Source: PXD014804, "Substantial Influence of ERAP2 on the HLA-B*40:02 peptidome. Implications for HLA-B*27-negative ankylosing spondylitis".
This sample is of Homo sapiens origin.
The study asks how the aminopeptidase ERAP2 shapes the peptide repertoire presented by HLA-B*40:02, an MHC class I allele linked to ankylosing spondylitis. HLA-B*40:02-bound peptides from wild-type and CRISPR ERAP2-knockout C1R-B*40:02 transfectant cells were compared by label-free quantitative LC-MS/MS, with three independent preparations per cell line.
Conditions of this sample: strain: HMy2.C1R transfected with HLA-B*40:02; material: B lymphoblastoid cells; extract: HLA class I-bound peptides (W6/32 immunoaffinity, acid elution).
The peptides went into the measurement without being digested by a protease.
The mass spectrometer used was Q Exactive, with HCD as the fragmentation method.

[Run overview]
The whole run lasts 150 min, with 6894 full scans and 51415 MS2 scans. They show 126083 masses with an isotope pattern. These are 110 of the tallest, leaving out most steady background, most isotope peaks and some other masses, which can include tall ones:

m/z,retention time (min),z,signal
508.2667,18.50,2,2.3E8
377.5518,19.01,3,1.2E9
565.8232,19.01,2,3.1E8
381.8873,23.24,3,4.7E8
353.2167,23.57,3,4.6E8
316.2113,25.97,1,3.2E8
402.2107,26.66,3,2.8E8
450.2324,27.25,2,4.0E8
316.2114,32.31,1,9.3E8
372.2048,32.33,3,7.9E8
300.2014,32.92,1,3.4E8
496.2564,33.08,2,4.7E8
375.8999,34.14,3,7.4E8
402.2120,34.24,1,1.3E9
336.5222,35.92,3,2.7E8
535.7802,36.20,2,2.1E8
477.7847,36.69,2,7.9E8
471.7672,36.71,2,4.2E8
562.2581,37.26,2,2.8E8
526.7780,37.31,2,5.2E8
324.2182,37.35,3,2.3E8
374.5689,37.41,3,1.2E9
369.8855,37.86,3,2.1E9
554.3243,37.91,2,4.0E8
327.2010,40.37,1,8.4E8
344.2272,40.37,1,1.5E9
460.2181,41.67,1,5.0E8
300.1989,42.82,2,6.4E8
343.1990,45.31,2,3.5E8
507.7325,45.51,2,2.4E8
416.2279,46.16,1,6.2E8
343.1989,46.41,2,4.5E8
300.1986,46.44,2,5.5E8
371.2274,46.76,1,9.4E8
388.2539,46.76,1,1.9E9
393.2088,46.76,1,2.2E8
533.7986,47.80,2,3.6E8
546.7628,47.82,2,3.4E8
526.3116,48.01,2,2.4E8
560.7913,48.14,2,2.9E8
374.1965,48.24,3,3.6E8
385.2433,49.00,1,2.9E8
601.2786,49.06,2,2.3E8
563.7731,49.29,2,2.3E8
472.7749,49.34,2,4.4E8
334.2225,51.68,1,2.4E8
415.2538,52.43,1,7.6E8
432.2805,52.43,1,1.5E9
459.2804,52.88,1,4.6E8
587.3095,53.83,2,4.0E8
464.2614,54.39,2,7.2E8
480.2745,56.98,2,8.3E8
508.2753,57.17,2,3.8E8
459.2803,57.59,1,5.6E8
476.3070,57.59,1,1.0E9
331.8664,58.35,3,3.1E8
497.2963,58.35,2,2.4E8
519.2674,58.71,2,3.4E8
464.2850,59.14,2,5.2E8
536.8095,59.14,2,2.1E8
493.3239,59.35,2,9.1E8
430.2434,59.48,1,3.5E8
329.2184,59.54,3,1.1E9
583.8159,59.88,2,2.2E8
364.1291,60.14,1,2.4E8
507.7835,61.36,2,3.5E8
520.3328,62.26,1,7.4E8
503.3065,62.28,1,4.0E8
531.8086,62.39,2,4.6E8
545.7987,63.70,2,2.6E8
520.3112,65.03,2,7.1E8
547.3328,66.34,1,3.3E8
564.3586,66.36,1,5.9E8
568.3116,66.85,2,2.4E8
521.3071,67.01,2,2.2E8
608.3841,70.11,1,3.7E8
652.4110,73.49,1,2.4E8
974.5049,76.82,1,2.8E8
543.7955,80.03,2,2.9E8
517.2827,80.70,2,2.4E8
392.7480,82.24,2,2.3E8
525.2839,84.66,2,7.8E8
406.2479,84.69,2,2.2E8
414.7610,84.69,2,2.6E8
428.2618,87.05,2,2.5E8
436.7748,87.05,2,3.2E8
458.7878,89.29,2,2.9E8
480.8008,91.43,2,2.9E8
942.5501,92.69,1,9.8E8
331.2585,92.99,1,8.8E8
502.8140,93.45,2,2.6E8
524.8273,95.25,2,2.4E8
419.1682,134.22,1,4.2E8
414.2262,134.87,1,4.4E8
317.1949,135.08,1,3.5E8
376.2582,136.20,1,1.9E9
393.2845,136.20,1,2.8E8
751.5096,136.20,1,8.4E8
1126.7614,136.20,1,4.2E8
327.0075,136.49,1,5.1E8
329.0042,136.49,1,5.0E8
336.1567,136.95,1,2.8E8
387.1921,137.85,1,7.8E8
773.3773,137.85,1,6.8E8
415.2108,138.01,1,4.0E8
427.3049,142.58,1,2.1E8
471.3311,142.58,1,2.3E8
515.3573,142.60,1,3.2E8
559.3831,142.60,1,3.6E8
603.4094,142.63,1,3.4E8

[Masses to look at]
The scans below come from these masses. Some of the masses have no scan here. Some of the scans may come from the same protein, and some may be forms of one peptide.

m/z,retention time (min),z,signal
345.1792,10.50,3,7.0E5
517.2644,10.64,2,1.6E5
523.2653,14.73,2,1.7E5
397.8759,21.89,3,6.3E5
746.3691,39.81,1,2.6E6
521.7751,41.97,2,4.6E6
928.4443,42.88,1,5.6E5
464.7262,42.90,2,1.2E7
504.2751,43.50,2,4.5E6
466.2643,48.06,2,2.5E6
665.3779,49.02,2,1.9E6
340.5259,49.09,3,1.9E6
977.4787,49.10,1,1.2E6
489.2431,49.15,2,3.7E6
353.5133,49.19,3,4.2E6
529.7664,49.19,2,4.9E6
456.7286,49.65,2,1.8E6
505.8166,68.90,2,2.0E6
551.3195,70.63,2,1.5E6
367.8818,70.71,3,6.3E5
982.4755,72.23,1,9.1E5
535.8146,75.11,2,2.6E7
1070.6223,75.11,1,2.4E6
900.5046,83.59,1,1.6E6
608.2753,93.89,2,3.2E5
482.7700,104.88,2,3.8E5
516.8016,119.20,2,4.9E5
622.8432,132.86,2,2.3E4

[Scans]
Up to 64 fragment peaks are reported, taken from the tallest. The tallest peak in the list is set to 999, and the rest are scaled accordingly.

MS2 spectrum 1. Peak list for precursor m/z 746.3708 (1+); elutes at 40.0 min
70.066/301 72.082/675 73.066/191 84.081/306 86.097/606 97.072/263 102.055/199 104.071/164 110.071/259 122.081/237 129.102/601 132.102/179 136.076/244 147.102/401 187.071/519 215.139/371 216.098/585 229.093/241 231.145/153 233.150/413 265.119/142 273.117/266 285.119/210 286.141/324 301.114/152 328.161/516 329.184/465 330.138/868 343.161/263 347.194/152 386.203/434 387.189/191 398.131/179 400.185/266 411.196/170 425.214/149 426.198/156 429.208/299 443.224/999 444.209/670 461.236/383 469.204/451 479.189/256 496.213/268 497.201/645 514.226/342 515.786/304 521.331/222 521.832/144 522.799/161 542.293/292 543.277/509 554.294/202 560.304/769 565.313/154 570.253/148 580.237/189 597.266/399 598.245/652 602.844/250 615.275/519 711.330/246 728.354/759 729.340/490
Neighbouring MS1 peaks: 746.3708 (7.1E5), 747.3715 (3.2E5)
Rank 1: GEVGGNTL, 0.99
From: Elongator complex protein 2 (ELP2, Q6IA86)
Fragment annotation: y(1) +L = 132.102; y(2) +T = 233.150; y(3) +N = 347.194; y(5) +GG = 461.236; y(6) +V = 560.304; b(2) +GE = 187.071; b(3) +V = 286.141; b(4) +G = 343.161; b(5) +G = 400.185; b(6) +N = 514.226; b(7) +T = 615.275; y(2)-H2O = 215.139; y(3)-H2O = 329.184; y(4)-H2O = 386.203; y(4)-NH3 = 387.189; y(5)-H2O = 443.224; y(5)-NH3 = 444.209; y(6)-H2O = 542.293; y(6)-NH3 = 543.277; b(6)-H2O = 496.213; b(6)-NH3 = 497.201; b(7)-H2O = 597.266; b(7)-NH3 = 598.245; precursor-H2O = 728.354; precursor-NH3 = 729.340; int NT = 216.098; int GGN = 229.093; int GNT = 273.117; int VGGN = 328.161; immonium V = 72.082; immonium L/I = 86.097; immonium E = 102.055

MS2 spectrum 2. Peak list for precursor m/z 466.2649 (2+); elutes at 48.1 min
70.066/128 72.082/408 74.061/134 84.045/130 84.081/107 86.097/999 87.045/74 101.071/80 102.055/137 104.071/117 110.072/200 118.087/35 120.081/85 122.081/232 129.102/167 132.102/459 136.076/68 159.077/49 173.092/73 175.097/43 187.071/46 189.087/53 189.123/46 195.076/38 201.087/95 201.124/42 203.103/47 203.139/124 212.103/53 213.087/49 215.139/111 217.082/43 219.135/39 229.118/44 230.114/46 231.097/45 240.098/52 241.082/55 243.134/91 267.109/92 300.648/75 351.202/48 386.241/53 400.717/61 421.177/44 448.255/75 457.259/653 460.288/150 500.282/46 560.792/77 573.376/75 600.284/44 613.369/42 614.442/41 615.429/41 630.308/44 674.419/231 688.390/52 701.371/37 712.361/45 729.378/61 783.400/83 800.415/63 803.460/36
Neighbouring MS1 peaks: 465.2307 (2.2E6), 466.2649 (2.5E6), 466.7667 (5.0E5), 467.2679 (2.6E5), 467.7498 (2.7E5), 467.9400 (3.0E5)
Rank 1: QETIRTAL, 0.99
From: Electron transfer flavoprotein subunit beta (ETFB, P38117)
Fragment annotation: y(1) +L = 132.102; y(2) +A = 203.139; y(4) +RT = 460.288; y(5) +I = 573.376; y(6) +T = 674.419; y(7) +E = 803.460; b(7)++ = 400.717; b(2)-H2O = 240.098; b(2)-NH3 = 241.082; b(6)-NH3 = 712.361; b(7)-NH3 = 783.400; a(1) = 101.071; a(2) = 230.114; precursor-H2O++ = 457.259; int TA = 173.092; int ET-CO = 203.103; int ET-H2O = 213.087; int TI = 215.139; int ET = 231.097; int ETIR = 500.282; immonium T = 74.061; immonium E-H2O = 84.045; immonium L/I = 86.097; immonium E = 102.055

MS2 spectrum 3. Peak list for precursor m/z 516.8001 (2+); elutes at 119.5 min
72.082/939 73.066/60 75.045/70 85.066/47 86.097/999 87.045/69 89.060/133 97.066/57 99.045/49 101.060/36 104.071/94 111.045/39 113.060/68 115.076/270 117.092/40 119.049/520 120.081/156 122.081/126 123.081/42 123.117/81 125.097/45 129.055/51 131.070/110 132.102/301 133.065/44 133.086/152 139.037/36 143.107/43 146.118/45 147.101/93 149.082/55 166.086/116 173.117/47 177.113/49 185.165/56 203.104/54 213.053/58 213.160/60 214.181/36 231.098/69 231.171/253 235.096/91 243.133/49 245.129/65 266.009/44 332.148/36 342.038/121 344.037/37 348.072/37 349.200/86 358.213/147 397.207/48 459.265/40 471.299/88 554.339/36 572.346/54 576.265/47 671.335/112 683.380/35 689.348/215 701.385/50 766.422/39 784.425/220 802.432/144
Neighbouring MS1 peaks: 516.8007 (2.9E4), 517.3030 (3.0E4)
Rank 1: TETPFLLVL, 0.90
From: Steryl-sulfatase (STS, P08842)
Fragment annotation: y(1) +L = 132.102; y(2) +V = 231.171; b(2) +TE = 231.098; b(3) +T = 332.148; b(5) +PF = 576.265; b(6) +L = 689.348; b(7) +L = 802.432; y(2)-H2O = 213.160; b(6)-H2O = 671.335; b(7)-H2O = 784.425; a(2) = 203.104; int PF = 245.129; int PFL = 358.213; int PFLL = 471.299; immonium V = 72.082; immonium L/I = 86.097; immonium F = 120.081

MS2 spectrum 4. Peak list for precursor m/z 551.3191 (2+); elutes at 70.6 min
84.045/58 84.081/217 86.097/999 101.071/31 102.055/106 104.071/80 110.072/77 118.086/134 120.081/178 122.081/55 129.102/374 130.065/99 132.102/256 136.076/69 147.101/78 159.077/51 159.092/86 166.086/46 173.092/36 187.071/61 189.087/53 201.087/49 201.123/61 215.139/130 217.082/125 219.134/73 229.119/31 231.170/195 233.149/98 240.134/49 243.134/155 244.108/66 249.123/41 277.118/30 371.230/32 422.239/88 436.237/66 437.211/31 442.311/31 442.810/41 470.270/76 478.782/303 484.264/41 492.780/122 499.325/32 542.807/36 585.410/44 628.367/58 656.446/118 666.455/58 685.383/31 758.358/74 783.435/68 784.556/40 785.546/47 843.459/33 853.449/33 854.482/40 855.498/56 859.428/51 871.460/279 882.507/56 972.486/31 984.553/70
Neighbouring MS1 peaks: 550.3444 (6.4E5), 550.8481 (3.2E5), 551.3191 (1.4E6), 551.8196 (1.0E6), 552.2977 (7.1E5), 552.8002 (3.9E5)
Rank 1: KEKLEGWLV, 0.99
From: DNA-directed RNA polymerase I subunit RPA2 (POLR1B, Q9H9Y6)
Fragment annotation: y(1) +V = 118.086; y(2) +L = 231.170; b(4) = 499.325; b(5) +E = 628.367; b(6) +G = 685.383; b(7) +W = 871.460; b(7)++ = 436.237; b(8) +L = 984.553; b(8)++ = 492.780; b(2)-H2O = 240.134; b(7)-H2O = 853.449; b(8)-NH3++ = 484.264; precursor-NH3++ = 542.807; int EKL = 371.230; immonium E-H2O = 84.045; immonium K-NH3 = 84.081; immonium L/I = 86.097; immonium E = 102.055; immonium W = 159.092

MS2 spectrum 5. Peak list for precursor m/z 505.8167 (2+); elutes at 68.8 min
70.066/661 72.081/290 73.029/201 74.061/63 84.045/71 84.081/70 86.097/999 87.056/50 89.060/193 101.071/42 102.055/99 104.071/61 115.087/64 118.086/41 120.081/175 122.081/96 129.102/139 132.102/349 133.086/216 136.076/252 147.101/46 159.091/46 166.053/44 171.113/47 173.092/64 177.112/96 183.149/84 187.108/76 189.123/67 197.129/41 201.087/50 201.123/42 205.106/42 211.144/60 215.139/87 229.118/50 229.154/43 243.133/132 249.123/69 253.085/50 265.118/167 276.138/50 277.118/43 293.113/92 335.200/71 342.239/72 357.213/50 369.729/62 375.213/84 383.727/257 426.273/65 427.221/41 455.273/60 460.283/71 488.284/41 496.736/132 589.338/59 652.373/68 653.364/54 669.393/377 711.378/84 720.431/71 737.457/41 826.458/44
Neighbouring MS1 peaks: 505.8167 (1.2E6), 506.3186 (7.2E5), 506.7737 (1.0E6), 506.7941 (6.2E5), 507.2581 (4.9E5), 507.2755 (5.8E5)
Rank 1: LEKAINPLL, 0.95
From: Transcription initiation factor TFIID subunit 1 (TAF1, P21675) (or a close relative)
Fragment annotation: y(1) +L = 132.102; y(3) +PL = 342.239; b(2) +LE = 243.133; b(6) = 669.393; b(6)++ = 335.200; b(7)++ +P = 383.727; b(7)-NH3++ = 375.213; a(2) = 215.139; int PL-CO = 183.149; int PL = 211.144; immonium P = 70.066; immonium E-H2O = 84.045; immonium K-NH3 = 84.081; immonium L/I = 86.097; immonium N = 87.056; immonium E = 102.055

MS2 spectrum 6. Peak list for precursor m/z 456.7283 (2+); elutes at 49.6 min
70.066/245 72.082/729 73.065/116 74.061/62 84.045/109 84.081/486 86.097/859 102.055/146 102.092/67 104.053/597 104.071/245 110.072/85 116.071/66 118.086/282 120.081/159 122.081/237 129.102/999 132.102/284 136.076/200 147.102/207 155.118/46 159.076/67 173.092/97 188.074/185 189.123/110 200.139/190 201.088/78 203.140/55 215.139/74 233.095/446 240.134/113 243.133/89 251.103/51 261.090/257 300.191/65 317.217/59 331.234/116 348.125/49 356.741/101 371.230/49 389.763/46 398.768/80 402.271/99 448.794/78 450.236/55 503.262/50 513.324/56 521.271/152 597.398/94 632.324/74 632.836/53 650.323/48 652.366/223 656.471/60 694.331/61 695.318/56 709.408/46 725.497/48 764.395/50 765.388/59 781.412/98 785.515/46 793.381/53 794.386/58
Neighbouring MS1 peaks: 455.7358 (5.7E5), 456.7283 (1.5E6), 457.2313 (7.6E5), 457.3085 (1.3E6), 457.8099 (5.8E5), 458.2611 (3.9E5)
Rank 1: MESYAKAL, 0.99
From: T-complex protein 1 subunit beta (CCT2, P78371)
Fragment annotation: y(1) +L = 132.102; y(2) +A = 203.140; y(3) +K = 331.234; y(4) +A = 402.271; y(6) +SY = 652.366; y(7) +E = 781.412; b(2) +ME = 261.090; b(3) +S = 348.125; a(2) = 233.095; int SYAK = 450.236; immonium E-H2O = 84.045; immonium K-NH3 = 84.081; immonium L/I = 86.097; immonium E = 102.055; immonium M = 104.053; immonium Y = 136.076

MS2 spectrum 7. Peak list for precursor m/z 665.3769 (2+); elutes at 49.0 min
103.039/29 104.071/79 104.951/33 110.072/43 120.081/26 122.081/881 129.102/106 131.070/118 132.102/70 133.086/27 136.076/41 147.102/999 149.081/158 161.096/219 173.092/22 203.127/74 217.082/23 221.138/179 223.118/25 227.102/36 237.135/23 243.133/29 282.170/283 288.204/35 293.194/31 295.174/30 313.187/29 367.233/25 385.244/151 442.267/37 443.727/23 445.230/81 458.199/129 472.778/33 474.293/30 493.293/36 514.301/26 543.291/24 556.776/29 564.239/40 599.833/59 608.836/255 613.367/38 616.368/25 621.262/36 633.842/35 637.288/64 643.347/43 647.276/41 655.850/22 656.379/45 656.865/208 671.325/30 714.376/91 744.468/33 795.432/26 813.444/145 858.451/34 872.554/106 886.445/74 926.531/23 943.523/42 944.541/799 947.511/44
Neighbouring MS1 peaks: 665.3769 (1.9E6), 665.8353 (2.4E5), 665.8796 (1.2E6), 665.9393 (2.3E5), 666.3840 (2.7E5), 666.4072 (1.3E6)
Rank 1: REGDLLTKERL, 0.80 or anything else, 0.20
From: Cytoplasmic FMR1-interacting protein 1 (CYFIP1, Q7L576) (or a close relative), if the peptide is right
Fragment annotation: y(1) +L = 132.102; y(2) +R = 288.204; y(7) = 872.554; b(4) = 458.199; b(10)++ = 599.833; precursor-H2O++ = 656.379; precursor-NH3++ = 656.865

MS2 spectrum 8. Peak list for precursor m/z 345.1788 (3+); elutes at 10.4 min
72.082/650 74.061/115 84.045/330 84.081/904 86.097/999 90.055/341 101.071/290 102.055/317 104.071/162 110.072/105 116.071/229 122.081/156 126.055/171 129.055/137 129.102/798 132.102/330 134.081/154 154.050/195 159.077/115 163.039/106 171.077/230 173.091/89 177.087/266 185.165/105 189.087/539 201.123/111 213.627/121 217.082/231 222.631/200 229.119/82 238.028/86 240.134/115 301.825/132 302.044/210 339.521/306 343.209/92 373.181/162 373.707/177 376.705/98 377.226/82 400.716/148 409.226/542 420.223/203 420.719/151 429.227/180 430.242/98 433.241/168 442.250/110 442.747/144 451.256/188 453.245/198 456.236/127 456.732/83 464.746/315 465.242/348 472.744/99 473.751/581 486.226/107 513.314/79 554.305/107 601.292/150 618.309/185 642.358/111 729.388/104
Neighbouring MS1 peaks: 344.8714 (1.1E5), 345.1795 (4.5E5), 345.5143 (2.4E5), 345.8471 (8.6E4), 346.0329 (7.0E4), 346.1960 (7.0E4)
Rank 1: SERVEKQSA, 0.90
From: SWI/SNF-related matrix-associated actin-dependent regulator of chromatin subfamily A member 2 (SMARCA2, P51531)
Fragment annotation: y(1) +A = 90.055; y(2) +S = 177.087; y(4) +KQ = 433.241; y(7)++ +RVE = 409.226; y(8)++ +E = 473.751; b(2) +SE = 217.082; b(3) +R = 373.181; b(5) +VE = 601.292; b(6) +K = 729.388; b(7)++ +Q = 429.227; b(8)++ +S = 472.744; y(2)-H2O = 159.077; y(7)-NH3++ = 400.716; y(8)-H2O++ = 464.746; y(8)-NH3++ = 465.242; b(7)-H2O++ = 420.223; a(2) = 189.087; int RVEK = 513.314; immonium V = 72.082; immonium E-H2O = 84.045; immonium K-NH3 = 84.081; immonium Q = 101.071; immonium E = 102.055

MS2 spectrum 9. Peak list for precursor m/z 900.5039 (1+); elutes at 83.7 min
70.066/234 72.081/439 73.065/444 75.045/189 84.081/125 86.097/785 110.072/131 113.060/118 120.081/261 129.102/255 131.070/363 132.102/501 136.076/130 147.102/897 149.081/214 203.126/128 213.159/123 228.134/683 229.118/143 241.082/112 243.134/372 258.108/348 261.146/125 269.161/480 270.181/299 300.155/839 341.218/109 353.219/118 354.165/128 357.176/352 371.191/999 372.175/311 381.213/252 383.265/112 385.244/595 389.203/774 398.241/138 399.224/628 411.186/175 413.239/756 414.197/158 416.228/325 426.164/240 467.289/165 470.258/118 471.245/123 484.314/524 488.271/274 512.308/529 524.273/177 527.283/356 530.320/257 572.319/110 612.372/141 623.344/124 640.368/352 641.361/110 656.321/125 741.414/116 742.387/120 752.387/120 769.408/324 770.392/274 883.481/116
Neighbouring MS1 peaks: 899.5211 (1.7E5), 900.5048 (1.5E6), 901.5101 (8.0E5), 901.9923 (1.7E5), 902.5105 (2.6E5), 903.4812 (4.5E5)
Rank 1: LEGLVQEL, 0.95
From: Signal transducer and activator of transcription 5A (STAT5A, P42229) (or a close relative)
Fragment annotation: y(1) +L = 132.102; y(2) +E = 261.146; y(3) +Q = 389.203; y(4) +V = 488.271; b(2) +LE = 243.134; b(3) +G = 300.155; b(4) +L = 413.239; b(5) +V = 512.308; b(6) +Q = 640.368; b(7) +E = 769.408; y(3)-H2O = 371.191; y(4)-H2O = 470.258; y(4)-NH3 = 471.245; y(7)-NH3 = 770.392; b(6)-NH3 = 623.344; b(7)-NH3 = 752.387; a(4) = 385.244; a(5) = 484.314; a(6) = 612.372; a(7) = 741.414; precursor-NH3 = 883.481; int GLV = 270.181; int LVQ = 341.218; int VQE = 357.176; int GLVQ = 398.241; int EGLV = 399.224; immonium V = 72.081; immonium L/I = 86.097

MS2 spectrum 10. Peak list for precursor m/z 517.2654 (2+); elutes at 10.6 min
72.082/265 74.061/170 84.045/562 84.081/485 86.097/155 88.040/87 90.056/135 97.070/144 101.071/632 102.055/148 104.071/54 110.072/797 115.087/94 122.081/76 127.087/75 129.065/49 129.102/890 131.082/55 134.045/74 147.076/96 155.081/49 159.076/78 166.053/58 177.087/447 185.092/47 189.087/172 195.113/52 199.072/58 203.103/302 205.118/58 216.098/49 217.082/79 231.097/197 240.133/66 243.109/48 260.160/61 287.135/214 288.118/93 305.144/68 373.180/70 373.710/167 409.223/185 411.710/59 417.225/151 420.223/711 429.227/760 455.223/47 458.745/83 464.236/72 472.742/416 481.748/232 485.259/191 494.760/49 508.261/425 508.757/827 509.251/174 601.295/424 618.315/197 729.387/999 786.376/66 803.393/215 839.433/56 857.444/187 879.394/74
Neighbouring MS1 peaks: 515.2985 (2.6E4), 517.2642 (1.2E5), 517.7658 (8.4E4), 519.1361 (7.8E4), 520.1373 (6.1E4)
Same neutral mass as scan 8, at another charge and at about the same time. The peaks in common include scan 8's b(2), b(3), b(5), b(6), b(7)++, b(8)++, y(1) and y(2).
Rank 1: SERVEKQSA, 0.95
From: SWI/SNF-related matrix-associated actin-dependent regulator of chromatin subfamily A member 2 (SMARCA2, P51531)
Fragment annotation: y(1) +A = 90.056; y(2) +S = 177.087; y(3) +Q = 305.144; b(2) +SE = 217.082; b(3) +R = 373.180; b(5) +VE = 601.295; b(6) +K = 729.387; b(7) +Q = 857.444; b(7)++ = 429.227; b(8)++ +S = 472.742; y(2)-H2O = 159.076; y(3)-H2O = 287.135; y(3)-NH3 = 288.118; b(2)-H2O = 199.072; b(4)-NH3 = 455.223; b(7)-H2O = 839.433; b(7)-H2O++ = 420.223; a(2) = 189.087; precursor-H2O++ = 508.261; precursor-NH3++ = 508.757; int QS = 216.098; immonium V = 72.082; immonium E-H2O = 84.045; immonium K-NH3 = 84.081; immonium Q = 101.071; immonium E = 102.055

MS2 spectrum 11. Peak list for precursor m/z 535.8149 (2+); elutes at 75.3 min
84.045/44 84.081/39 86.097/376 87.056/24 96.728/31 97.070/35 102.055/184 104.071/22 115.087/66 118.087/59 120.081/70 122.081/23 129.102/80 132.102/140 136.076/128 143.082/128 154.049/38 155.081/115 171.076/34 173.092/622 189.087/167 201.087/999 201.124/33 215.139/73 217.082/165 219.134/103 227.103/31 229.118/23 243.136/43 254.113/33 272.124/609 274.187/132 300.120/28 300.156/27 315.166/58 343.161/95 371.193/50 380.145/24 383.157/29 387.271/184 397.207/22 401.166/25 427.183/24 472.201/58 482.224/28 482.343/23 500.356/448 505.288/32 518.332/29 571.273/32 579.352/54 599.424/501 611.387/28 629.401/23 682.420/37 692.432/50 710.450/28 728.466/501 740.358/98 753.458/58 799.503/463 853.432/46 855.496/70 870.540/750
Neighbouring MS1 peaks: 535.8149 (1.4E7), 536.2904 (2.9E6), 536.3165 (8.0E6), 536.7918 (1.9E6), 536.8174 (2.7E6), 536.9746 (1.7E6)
Rank 1: AEAAEVILRV, 0.99
From: T-complex protein 1 subunit beta (CCT2, P78371)
Fragment annotation: y(1) +V = 118.087; y(2) +R = 274.187; y(3) +L = 387.271; y(4) +I = 500.356; y(5) +V = 599.424; y(6) +E = 728.466; y(7) +A = 799.503; y(8) +A = 870.540; b(2) +AE = 201.087; b(3) +A = 272.124; b(4) +A = 343.161; b(5) +E = 472.201; b(6) +V = 571.273; y(4)-H2O = 482.343; y(6)-H2O = 710.450; b(3)-H2O = 254.113; a(2) = 173.092; a(4) = 315.166; int AA-CO = 115.087; int AA = 143.082; int EV-CO = 201.124; int EV = 229.118; int AEV = 300.156; int AAEV = 371.193; int EAAE = 401.166; immonium E-H2O = 84.045; immonium L/I = 86.097; immonium E = 102.055

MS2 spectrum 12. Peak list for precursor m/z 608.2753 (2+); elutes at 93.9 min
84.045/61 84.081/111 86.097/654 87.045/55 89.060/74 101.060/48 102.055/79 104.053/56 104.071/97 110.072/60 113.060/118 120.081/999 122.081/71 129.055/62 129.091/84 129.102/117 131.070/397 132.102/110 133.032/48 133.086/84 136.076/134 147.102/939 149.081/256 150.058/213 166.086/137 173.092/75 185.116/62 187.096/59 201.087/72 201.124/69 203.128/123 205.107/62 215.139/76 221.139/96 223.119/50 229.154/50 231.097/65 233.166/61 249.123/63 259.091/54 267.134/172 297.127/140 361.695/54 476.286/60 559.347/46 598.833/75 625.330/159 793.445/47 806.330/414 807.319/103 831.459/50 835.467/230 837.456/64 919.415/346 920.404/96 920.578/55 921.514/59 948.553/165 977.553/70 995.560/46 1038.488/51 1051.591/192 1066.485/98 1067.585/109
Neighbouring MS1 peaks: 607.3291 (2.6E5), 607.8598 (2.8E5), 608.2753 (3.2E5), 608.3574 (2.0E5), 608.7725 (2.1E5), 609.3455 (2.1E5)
Rank 1: REEEFDLFM, 0.80 or anything else, 0.20
From: SWI/SNF-related matrix-associated actin-dependent regulator of chromatin subfamily A member 2 (SMARCA2, P51531), if the peptide is right
Fragment annotation: y(1) +M = 150.058; y(2) +F = 297.127; b(6) = 806.330; b(7) +L = 919.415; b(8) +F = 1066.485; a(8) = 1038.488; immonium E-H2O = 84.045; immonium L/I = 86.097; immonium E = 102.055; immonium M = 104.053; immonium F = 120.081

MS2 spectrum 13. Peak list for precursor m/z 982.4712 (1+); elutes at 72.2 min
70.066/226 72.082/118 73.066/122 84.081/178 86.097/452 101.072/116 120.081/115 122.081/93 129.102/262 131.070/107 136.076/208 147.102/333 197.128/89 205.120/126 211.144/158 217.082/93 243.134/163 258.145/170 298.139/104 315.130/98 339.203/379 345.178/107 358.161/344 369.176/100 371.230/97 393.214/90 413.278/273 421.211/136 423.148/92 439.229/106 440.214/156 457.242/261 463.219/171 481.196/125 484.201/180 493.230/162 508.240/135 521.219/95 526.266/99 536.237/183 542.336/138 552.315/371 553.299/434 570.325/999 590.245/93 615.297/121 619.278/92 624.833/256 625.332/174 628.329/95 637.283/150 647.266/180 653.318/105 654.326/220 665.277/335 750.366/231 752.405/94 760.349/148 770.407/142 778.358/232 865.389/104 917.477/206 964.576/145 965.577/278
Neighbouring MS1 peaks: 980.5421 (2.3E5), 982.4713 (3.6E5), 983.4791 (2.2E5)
Rank 1: LEDYSGLSV, 0.99
From: Signal transducer and activator of transcription 5A (STAT5A, P42229) (or a close relative)
Fragment annotation: y(2) +SV = 205.120; b(2) +LE = 243.134; b(3) +D = 358.161; b(4) +Y = 521.219; b(6) +SG = 665.277; b(7) +L = 778.358; b(8) +S = 865.389; b(5)-H2O = 590.245; b(6)-H2O = 647.266; b(7)-H2O = 760.349; a(4) = 493.230; a(6) = 637.283; a(7) = 750.366; int SGL = 258.145; int SGLS = 345.178; int YSGL = 421.211; int DYSG = 423.148; immonium V = 72.082; immonium L/I = 86.097; immonium Y = 136.076

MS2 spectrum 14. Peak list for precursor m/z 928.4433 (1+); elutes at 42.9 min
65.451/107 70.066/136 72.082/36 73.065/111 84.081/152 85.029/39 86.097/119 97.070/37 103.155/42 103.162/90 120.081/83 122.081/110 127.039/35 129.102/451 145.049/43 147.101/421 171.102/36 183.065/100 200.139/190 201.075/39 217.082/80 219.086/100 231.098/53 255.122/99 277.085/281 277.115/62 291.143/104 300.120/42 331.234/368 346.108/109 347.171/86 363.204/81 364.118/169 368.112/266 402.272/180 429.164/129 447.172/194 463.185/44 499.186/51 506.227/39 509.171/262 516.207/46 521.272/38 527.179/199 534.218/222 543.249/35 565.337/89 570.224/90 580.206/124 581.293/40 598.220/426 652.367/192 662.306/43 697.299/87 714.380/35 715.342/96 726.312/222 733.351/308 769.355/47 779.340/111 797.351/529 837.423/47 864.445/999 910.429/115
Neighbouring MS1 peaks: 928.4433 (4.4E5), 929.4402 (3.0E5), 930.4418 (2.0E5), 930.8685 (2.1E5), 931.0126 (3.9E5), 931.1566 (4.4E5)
Compared with scan 6, this peptide measures about 15.99 Da heavier. Shared peaks include scan 6's y(3), y(4) and y(6). Shifted by that mass: that scan's b(2) to 277.085, b(3) to 364.118.
Rank 1: M(+15.99)ESYAKAL, 0.99
From: T-complex protein 1 subunit beta (CCT2, P78371)
Fragment annotation: y(3) +KAL = 331.234; y(4) +A = 402.272; y(5) +Y = 565.337; y(6) +S = 652.367; b(2) +M(+15.99)E = 277.085; b(3) +S = 364.118; b(4) +Y = 527.179; b(5) +A = 598.220; b(6) +K = 726.312; b(7) +A = 797.351; b(3)-CH4SO = 300.120; b(4)-CH4SO = 463.185; b(4)-H2O = 509.171; b(5)-CH4SO = 534.218; b(5)-H2O = 580.206; b(7)-CH4SO = 733.351; b(7)-H2O = 779.340; a(4) = 499.186; a(5) = 570.224; a(7) = 769.355; precursor-CH4SO = 864.445; precursor-H2O = 910.429; int YAK = 363.204; immonium K-NH3 = 84.081; immonium L/I = 86.097

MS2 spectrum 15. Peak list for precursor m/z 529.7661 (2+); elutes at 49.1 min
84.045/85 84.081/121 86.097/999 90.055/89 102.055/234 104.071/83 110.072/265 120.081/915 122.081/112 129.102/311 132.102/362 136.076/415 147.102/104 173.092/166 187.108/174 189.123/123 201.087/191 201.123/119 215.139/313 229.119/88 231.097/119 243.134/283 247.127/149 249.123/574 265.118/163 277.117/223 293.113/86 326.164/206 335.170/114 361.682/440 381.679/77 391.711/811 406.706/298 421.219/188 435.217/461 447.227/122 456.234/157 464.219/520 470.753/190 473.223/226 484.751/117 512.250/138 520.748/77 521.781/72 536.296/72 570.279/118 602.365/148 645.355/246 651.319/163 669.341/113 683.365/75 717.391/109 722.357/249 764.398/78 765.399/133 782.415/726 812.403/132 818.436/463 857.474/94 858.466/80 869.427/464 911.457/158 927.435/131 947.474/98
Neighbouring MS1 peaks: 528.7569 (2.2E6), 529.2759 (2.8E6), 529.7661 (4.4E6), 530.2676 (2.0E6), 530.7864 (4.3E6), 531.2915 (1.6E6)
Rank 1: FEHRIEDL, 0.99
From: GRIP and coiled-coil domain-containing protein 2 (GCC2, Q8IWJ2)
Fragment annotation: y(1) +L = 132.102; y(2) +D = 247.127; y(5) +RIE = 645.355; y(6) +H = 782.415; y(6)++ = 391.711; y(7) +E = 911.457; y(7)++ = 456.234; b(2) +FE = 277.117; b(4) +HR = 570.279; b(5) +I = 683.365; b(6) +E = 812.403; b(6)++ = 406.706; b(7) +D = 927.435; b(7)++ = 464.219; y(2)-H2O = 229.119; y(6)-H2O = 764.398; y(7)-H2O++ = 447.227; a(2) = 249.123; int IE-CO = 215.139; int IE = 243.134; int EHRI = 536.296; immonium E-H2O = 84.045; immonium L/I = 86.097; immonium E = 102.055; immonium H = 110.072; immonium F = 120.081

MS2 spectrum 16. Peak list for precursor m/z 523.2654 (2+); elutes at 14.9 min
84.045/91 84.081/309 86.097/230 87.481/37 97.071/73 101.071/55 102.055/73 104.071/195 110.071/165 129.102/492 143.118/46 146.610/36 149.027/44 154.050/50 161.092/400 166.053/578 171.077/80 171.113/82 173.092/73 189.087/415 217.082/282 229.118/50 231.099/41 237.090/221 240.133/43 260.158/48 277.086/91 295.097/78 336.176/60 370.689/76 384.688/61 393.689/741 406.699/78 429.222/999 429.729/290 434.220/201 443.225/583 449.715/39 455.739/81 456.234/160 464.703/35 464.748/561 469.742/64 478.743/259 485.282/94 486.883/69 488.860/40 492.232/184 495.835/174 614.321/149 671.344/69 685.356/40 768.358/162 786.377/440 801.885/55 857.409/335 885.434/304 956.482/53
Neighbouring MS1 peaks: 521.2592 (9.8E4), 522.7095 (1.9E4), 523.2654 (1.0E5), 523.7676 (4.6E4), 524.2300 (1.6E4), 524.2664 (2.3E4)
Rank 1: REKAEGDVAA, 0.90
From: Tropomyosin alpha-4 chain (TPM4, P67936)
Fragment annotation: y(2) +AA = 161.092; y(3) +V = 260.158; b(4) = 485.282; b(5) +E = 614.321; b(6) +G = 671.344; b(6)++ = 336.176; b(7) +D = 786.377; b(7)++ = 393.689; b(8) +V = 885.434; b(8)++ = 443.225; b(9) +A = 956.482; b(9)++ = 478.743; b(7)-H2O = 768.358; b(7)-H2O++ = 384.688; b(8)-H2O++ = 434.220; b(9)-H2O++ = 469.742; immonium E-H2O = 84.045; immonium K-NH3 = 84.081; immonium E = 102.055

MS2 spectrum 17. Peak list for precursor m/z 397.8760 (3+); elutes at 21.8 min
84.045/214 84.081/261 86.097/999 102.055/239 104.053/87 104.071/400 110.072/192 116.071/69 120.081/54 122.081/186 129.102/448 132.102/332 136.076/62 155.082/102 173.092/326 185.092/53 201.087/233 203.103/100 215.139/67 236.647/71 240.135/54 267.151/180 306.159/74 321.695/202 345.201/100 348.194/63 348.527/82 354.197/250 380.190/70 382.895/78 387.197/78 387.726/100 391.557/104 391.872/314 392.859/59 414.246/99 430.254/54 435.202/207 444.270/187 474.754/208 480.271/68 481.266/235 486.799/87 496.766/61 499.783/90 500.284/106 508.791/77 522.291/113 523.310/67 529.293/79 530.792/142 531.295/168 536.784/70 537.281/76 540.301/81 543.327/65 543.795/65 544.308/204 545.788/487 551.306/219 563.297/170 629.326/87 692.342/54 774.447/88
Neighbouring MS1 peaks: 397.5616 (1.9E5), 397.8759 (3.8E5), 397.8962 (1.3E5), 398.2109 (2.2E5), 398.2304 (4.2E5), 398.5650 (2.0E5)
Rank 1: TERIEKERM, 0.99
From: SWI/SNF-related matrix-associated actin-dependent regulator of chromatin subfamily A member 2 (SMARCA2, P51531)
Fragment annotation: y(2) +RM = 306.159; y(3) +E = 435.202; y(4) +K = 563.297; y(5) +E = 692.342; y(7)++ +RI = 481.266; y(8)++ +E = 545.788; b(3) +TER = 387.197; b(4) +I = 500.284; b(5) +E = 629.326; y(8)-H2O++ = 536.784; a(2) = 203.103; precursor-H2O+++ = 391.872; int KER = 414.246; immonium E-H2O = 84.045; immonium K-NH3 = 84.081; immonium L/I = 86.097; immonium E = 102.055; immonium M = 104.053; y(8)-H2O++ iso1 = 537.281

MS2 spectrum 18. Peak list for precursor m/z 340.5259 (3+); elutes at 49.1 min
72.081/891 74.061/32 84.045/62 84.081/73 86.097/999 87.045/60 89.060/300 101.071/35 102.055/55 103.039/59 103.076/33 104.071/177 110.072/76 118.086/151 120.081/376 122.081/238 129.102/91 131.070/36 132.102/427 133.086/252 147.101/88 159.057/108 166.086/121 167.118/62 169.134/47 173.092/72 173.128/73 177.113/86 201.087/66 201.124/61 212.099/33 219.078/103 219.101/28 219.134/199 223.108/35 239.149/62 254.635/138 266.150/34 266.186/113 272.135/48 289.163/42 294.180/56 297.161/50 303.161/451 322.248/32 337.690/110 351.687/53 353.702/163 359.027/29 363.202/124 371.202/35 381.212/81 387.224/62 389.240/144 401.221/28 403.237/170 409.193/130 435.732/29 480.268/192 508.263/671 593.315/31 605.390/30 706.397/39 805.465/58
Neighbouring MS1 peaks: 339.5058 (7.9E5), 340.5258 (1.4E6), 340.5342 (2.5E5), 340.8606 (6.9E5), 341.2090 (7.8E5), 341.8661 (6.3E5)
Rank 1: RDHVPPVSL, 0.99
From: Large subunit GTPase 1 homolog (LSG1, Q9H089)
Fragment annotation: y(1) +L = 132.102; y(2) +S = 219.134; b(2) +RD = 272.135; b(3) +H = 409.193; b(4) +V = 508.263; b(4)++ = 254.635; b(5)++ +P = 303.161; b(6)++ +P = 351.687; b(7)++ +V = 401.221; y(2)-H2O = 201.124; b(8)-H2O++ = 435.732; a(4) = 480.268; int VPP = 294.180; int PPVS = 381.212; immonium V = 72.081; immonium L/I = 86.097; immonium H = 110.072

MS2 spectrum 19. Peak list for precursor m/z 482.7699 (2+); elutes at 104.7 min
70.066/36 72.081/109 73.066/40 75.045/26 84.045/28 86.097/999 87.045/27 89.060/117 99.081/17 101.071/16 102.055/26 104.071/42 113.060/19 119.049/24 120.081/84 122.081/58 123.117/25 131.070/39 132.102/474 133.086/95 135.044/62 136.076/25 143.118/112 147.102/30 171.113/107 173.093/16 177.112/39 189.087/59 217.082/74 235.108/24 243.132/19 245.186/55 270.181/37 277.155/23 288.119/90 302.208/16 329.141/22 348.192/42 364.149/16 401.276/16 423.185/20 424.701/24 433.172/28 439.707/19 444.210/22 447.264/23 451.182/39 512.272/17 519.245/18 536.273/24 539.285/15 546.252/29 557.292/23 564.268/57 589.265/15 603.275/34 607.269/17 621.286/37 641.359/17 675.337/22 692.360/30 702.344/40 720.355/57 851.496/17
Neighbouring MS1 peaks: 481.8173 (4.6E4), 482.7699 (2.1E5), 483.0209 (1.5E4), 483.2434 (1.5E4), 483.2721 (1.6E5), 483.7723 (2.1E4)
Rank 1: SEAYLVGLL, 0.70 or TEGYIGVLI, 0.25
More than one peptide fits the precursor and some of the fragments.
From: Histone H3.3C (H3-5, Q6NXT2), if the peptide is right
Fragment annotation (best match): y(1) +L = 132.102; y(2) +L = 245.186; y(3) +G = 302.208; y(4) +V = 401.276; b(2) +SE = 217.082; b(3) +A = 288.119; b(4) +Y = 451.182; b(5) +L = 564.268; b(7) +VG = 720.355; b(4)-H2O = 433.172; b(5)-H2O = 546.252; b(7)-H2O = 702.344; a(2) = 189.087; a(4) = 423.185; a(5) = 536.273; a(7) = 692.360; int GL-CO = 143.118; int GL = 171.113; int AY = 235.108; int LVG = 270.181; int YL = 277.155; int AYL = 348.192; int EAY = 364.149; immonium V = 72.081; immonium E-H2O = 84.045; immonium L/I = 86.097; immonium E = 102.055; immonium Y = 136.076

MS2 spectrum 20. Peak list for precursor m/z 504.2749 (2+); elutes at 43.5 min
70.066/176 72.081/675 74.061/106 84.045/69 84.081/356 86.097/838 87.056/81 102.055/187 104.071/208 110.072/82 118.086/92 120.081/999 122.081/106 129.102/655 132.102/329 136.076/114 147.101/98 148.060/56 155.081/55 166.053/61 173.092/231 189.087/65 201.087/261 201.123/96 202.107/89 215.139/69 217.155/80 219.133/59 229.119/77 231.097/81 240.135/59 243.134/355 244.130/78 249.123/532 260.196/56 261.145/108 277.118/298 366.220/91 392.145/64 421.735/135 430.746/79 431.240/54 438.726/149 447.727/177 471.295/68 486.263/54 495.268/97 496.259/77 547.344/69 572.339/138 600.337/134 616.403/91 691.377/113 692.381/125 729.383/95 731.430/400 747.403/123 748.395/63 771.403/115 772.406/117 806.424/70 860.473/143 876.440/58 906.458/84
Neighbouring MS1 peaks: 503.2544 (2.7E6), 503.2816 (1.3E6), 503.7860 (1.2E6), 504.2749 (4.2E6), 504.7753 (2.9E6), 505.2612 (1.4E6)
Rank 1: FEDKKVEL, 0.99
From: Sin3 histone deacetylase corepressor complex component SDS3 (SUDS3, Q9H7L9)
Fragment annotation: y(1) +L = 132.102; y(2) +E = 261.145; y(5) +KKV = 616.403; y(6) +D = 731.430; y(6)++ = 366.220; y(7) +E = 860.473; b(2) +FE = 277.118; b(3) +D = 392.145; b(6) +KKV = 747.403; b(7) +E = 876.440; b(7)++ = 438.726; y(2)-H2O = 243.134; y(7)-H2O++ = 421.735; a(2) = 249.123; precursor-H2O++ = 495.268; int VE-CO = 201.123; int VE = 229.119; int DK = 244.130; int DKKV = 471.295; immonium V = 72.081; immonium E-H2O = 84.045; immonium K-NH3 = 84.081; immonium L/I = 86.097; immonium E = 102.055; immonium F = 120.081

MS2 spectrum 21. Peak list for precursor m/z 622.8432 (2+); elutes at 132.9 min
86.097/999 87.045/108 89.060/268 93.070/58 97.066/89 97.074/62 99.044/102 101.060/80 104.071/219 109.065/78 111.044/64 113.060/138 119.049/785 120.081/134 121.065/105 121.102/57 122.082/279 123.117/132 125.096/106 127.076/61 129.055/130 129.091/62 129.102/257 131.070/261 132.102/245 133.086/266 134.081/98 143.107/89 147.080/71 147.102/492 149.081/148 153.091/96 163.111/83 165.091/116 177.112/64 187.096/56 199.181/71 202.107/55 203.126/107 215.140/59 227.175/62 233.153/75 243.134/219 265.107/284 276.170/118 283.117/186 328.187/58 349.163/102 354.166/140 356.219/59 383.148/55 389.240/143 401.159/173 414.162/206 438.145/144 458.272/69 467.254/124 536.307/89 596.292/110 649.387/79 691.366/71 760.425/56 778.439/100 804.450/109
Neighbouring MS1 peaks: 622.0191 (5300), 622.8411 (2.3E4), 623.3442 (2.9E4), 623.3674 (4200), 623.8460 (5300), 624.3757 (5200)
Rank 1: (-17.03)-QELLELFKEL, 0.99
From: Large subunit GTPase 1 homolog (LSG1, Q9H089)
Fragment annotation: y(1) +L = 132.102; y(3) +KE = 389.240; y(4) +F = 536.307; y(5) +L = 649.387; y(6) +E = 778.439; b(3) +(-17.03)-QEL = 354.166; b(4) +L = 467.254; b(5) +E = 596.292; y(2)-H2O = 243.134; y(6)-H2O = 760.425; b(6)-H2O = 691.366; int ELL = 356.219; immonium L/I = 86.097; immonium F = 120.081

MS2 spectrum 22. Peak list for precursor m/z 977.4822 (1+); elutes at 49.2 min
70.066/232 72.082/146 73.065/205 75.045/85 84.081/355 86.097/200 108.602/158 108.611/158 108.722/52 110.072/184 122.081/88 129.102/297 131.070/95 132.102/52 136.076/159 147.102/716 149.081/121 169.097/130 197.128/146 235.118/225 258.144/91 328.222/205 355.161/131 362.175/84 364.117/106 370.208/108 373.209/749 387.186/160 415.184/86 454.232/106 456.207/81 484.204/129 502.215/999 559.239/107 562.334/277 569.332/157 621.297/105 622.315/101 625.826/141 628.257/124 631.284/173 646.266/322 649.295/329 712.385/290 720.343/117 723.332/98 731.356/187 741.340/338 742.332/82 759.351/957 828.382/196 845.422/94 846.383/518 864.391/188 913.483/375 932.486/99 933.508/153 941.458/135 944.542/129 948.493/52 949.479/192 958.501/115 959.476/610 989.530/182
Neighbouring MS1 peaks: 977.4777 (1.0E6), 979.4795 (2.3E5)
Rank 1: KEEDGSLSL, 0.99
From: Transcription intermediary factor 1-beta (TRIM28, Q13263)
Fragment annotation: y(1) +L = 132.102; y(7) = 720.343; b(2) +KE = 258.144; b(3) +E = 387.186; b(4) +D = 502.215; b(5) +G = 559.239; b(6) +S = 646.266; b(7) +L = 759.351; b(8) +S = 846.383; b(4)-H2O = 484.204; b(6)-H2O = 628.257; b(7)-H2O = 741.340; a(7) = 731.356; immonium K-NH3 = 84.081; immonium L/I = 86.097

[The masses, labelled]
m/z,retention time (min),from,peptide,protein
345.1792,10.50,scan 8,SERVEKQSA,SMARCA2
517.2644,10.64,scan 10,SERVEKQSA,SMARCA2
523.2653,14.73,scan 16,REKAEGDVAA,TPM4
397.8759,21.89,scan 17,TERIEKERM,SMARCA2
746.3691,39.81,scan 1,GEVGGNTL,ELP2
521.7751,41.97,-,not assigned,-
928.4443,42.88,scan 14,M(+15.99)ESYAKAL,CCT2
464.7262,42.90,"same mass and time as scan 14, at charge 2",M(+15.99)ESYAKAL,CCT2
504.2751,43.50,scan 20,FEDKKVEL,SUDS3
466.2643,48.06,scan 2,QETIRTAL,ETFB
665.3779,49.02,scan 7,REGDLLTKERL (uncertain),"CYFIP1 (or a close relative), if the peptide is right"
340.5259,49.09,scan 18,RDHVPPVSL,LSG1
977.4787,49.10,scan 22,KEEDGSLSL,TRIM28
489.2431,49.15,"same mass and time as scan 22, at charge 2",KEEDGSLSL,TRIM28
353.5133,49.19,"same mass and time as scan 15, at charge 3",FEHRIEDL,GCC2
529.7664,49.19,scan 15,FEHRIEDL,GCC2
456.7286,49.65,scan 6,MESYAKAL,CCT2
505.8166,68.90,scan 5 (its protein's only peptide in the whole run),LEKAINPLL,TAF1 (or a close relative) (rests on one peptide)
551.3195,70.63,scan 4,KEKLEGWLV,POLR1B
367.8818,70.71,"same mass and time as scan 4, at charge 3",KEKLEGWLV,POLR1B
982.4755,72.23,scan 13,LEDYSGLSV,STAT5A (or a close relative)
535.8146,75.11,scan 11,AEAAEVILRV,CCT2
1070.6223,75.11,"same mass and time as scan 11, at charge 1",AEAAEVILRV,CCT2
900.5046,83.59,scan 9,LEGLVQEL,STAT5A (or a close relative)
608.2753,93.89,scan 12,REEEFDLFM (uncertain),"SMARCA2, if the peptide is right"
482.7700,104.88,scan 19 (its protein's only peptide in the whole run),SEAYLVGLL (uncertain),"H3-5, if the peptide is right (rests on one peptide)"
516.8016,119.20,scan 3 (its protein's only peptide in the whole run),TETPFLLVL,STS (rests on one peptide)
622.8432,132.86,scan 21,(-17.03)-QELLELFKEL,LSG1

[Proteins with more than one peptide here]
- Scans 6, 11 and 14: 2 peptides of T-complex protein 1 subunit beta (CCT2, P78371). These scans cover residues 436-443 and 508-517 of its 535 residues.
- Scans 8, 10 and 17: 2 peptides of SWI/SNF-related matrix-associated actin-dependent regulator of chromatin subfamily A member 2 (SMARCA2, P51531). These scans cover residues 495-503 and 709-717 of its 1590 residues. Scan 12 may belong here too.
- Scans 9 and 13: 2 peptides of Signal transducer and activator of transcription 5A (STAT5A, P42229). These scans cover residues 61-68 and 545-553 of its 794 residues. Each could also come from a close relative.
- Scans 18 and 21: 2 peptides of Large subunit GTPase 1 homolog (LSG1, Q9H089). These scans cover residues 367-376 and 465-473 of its 658 residues.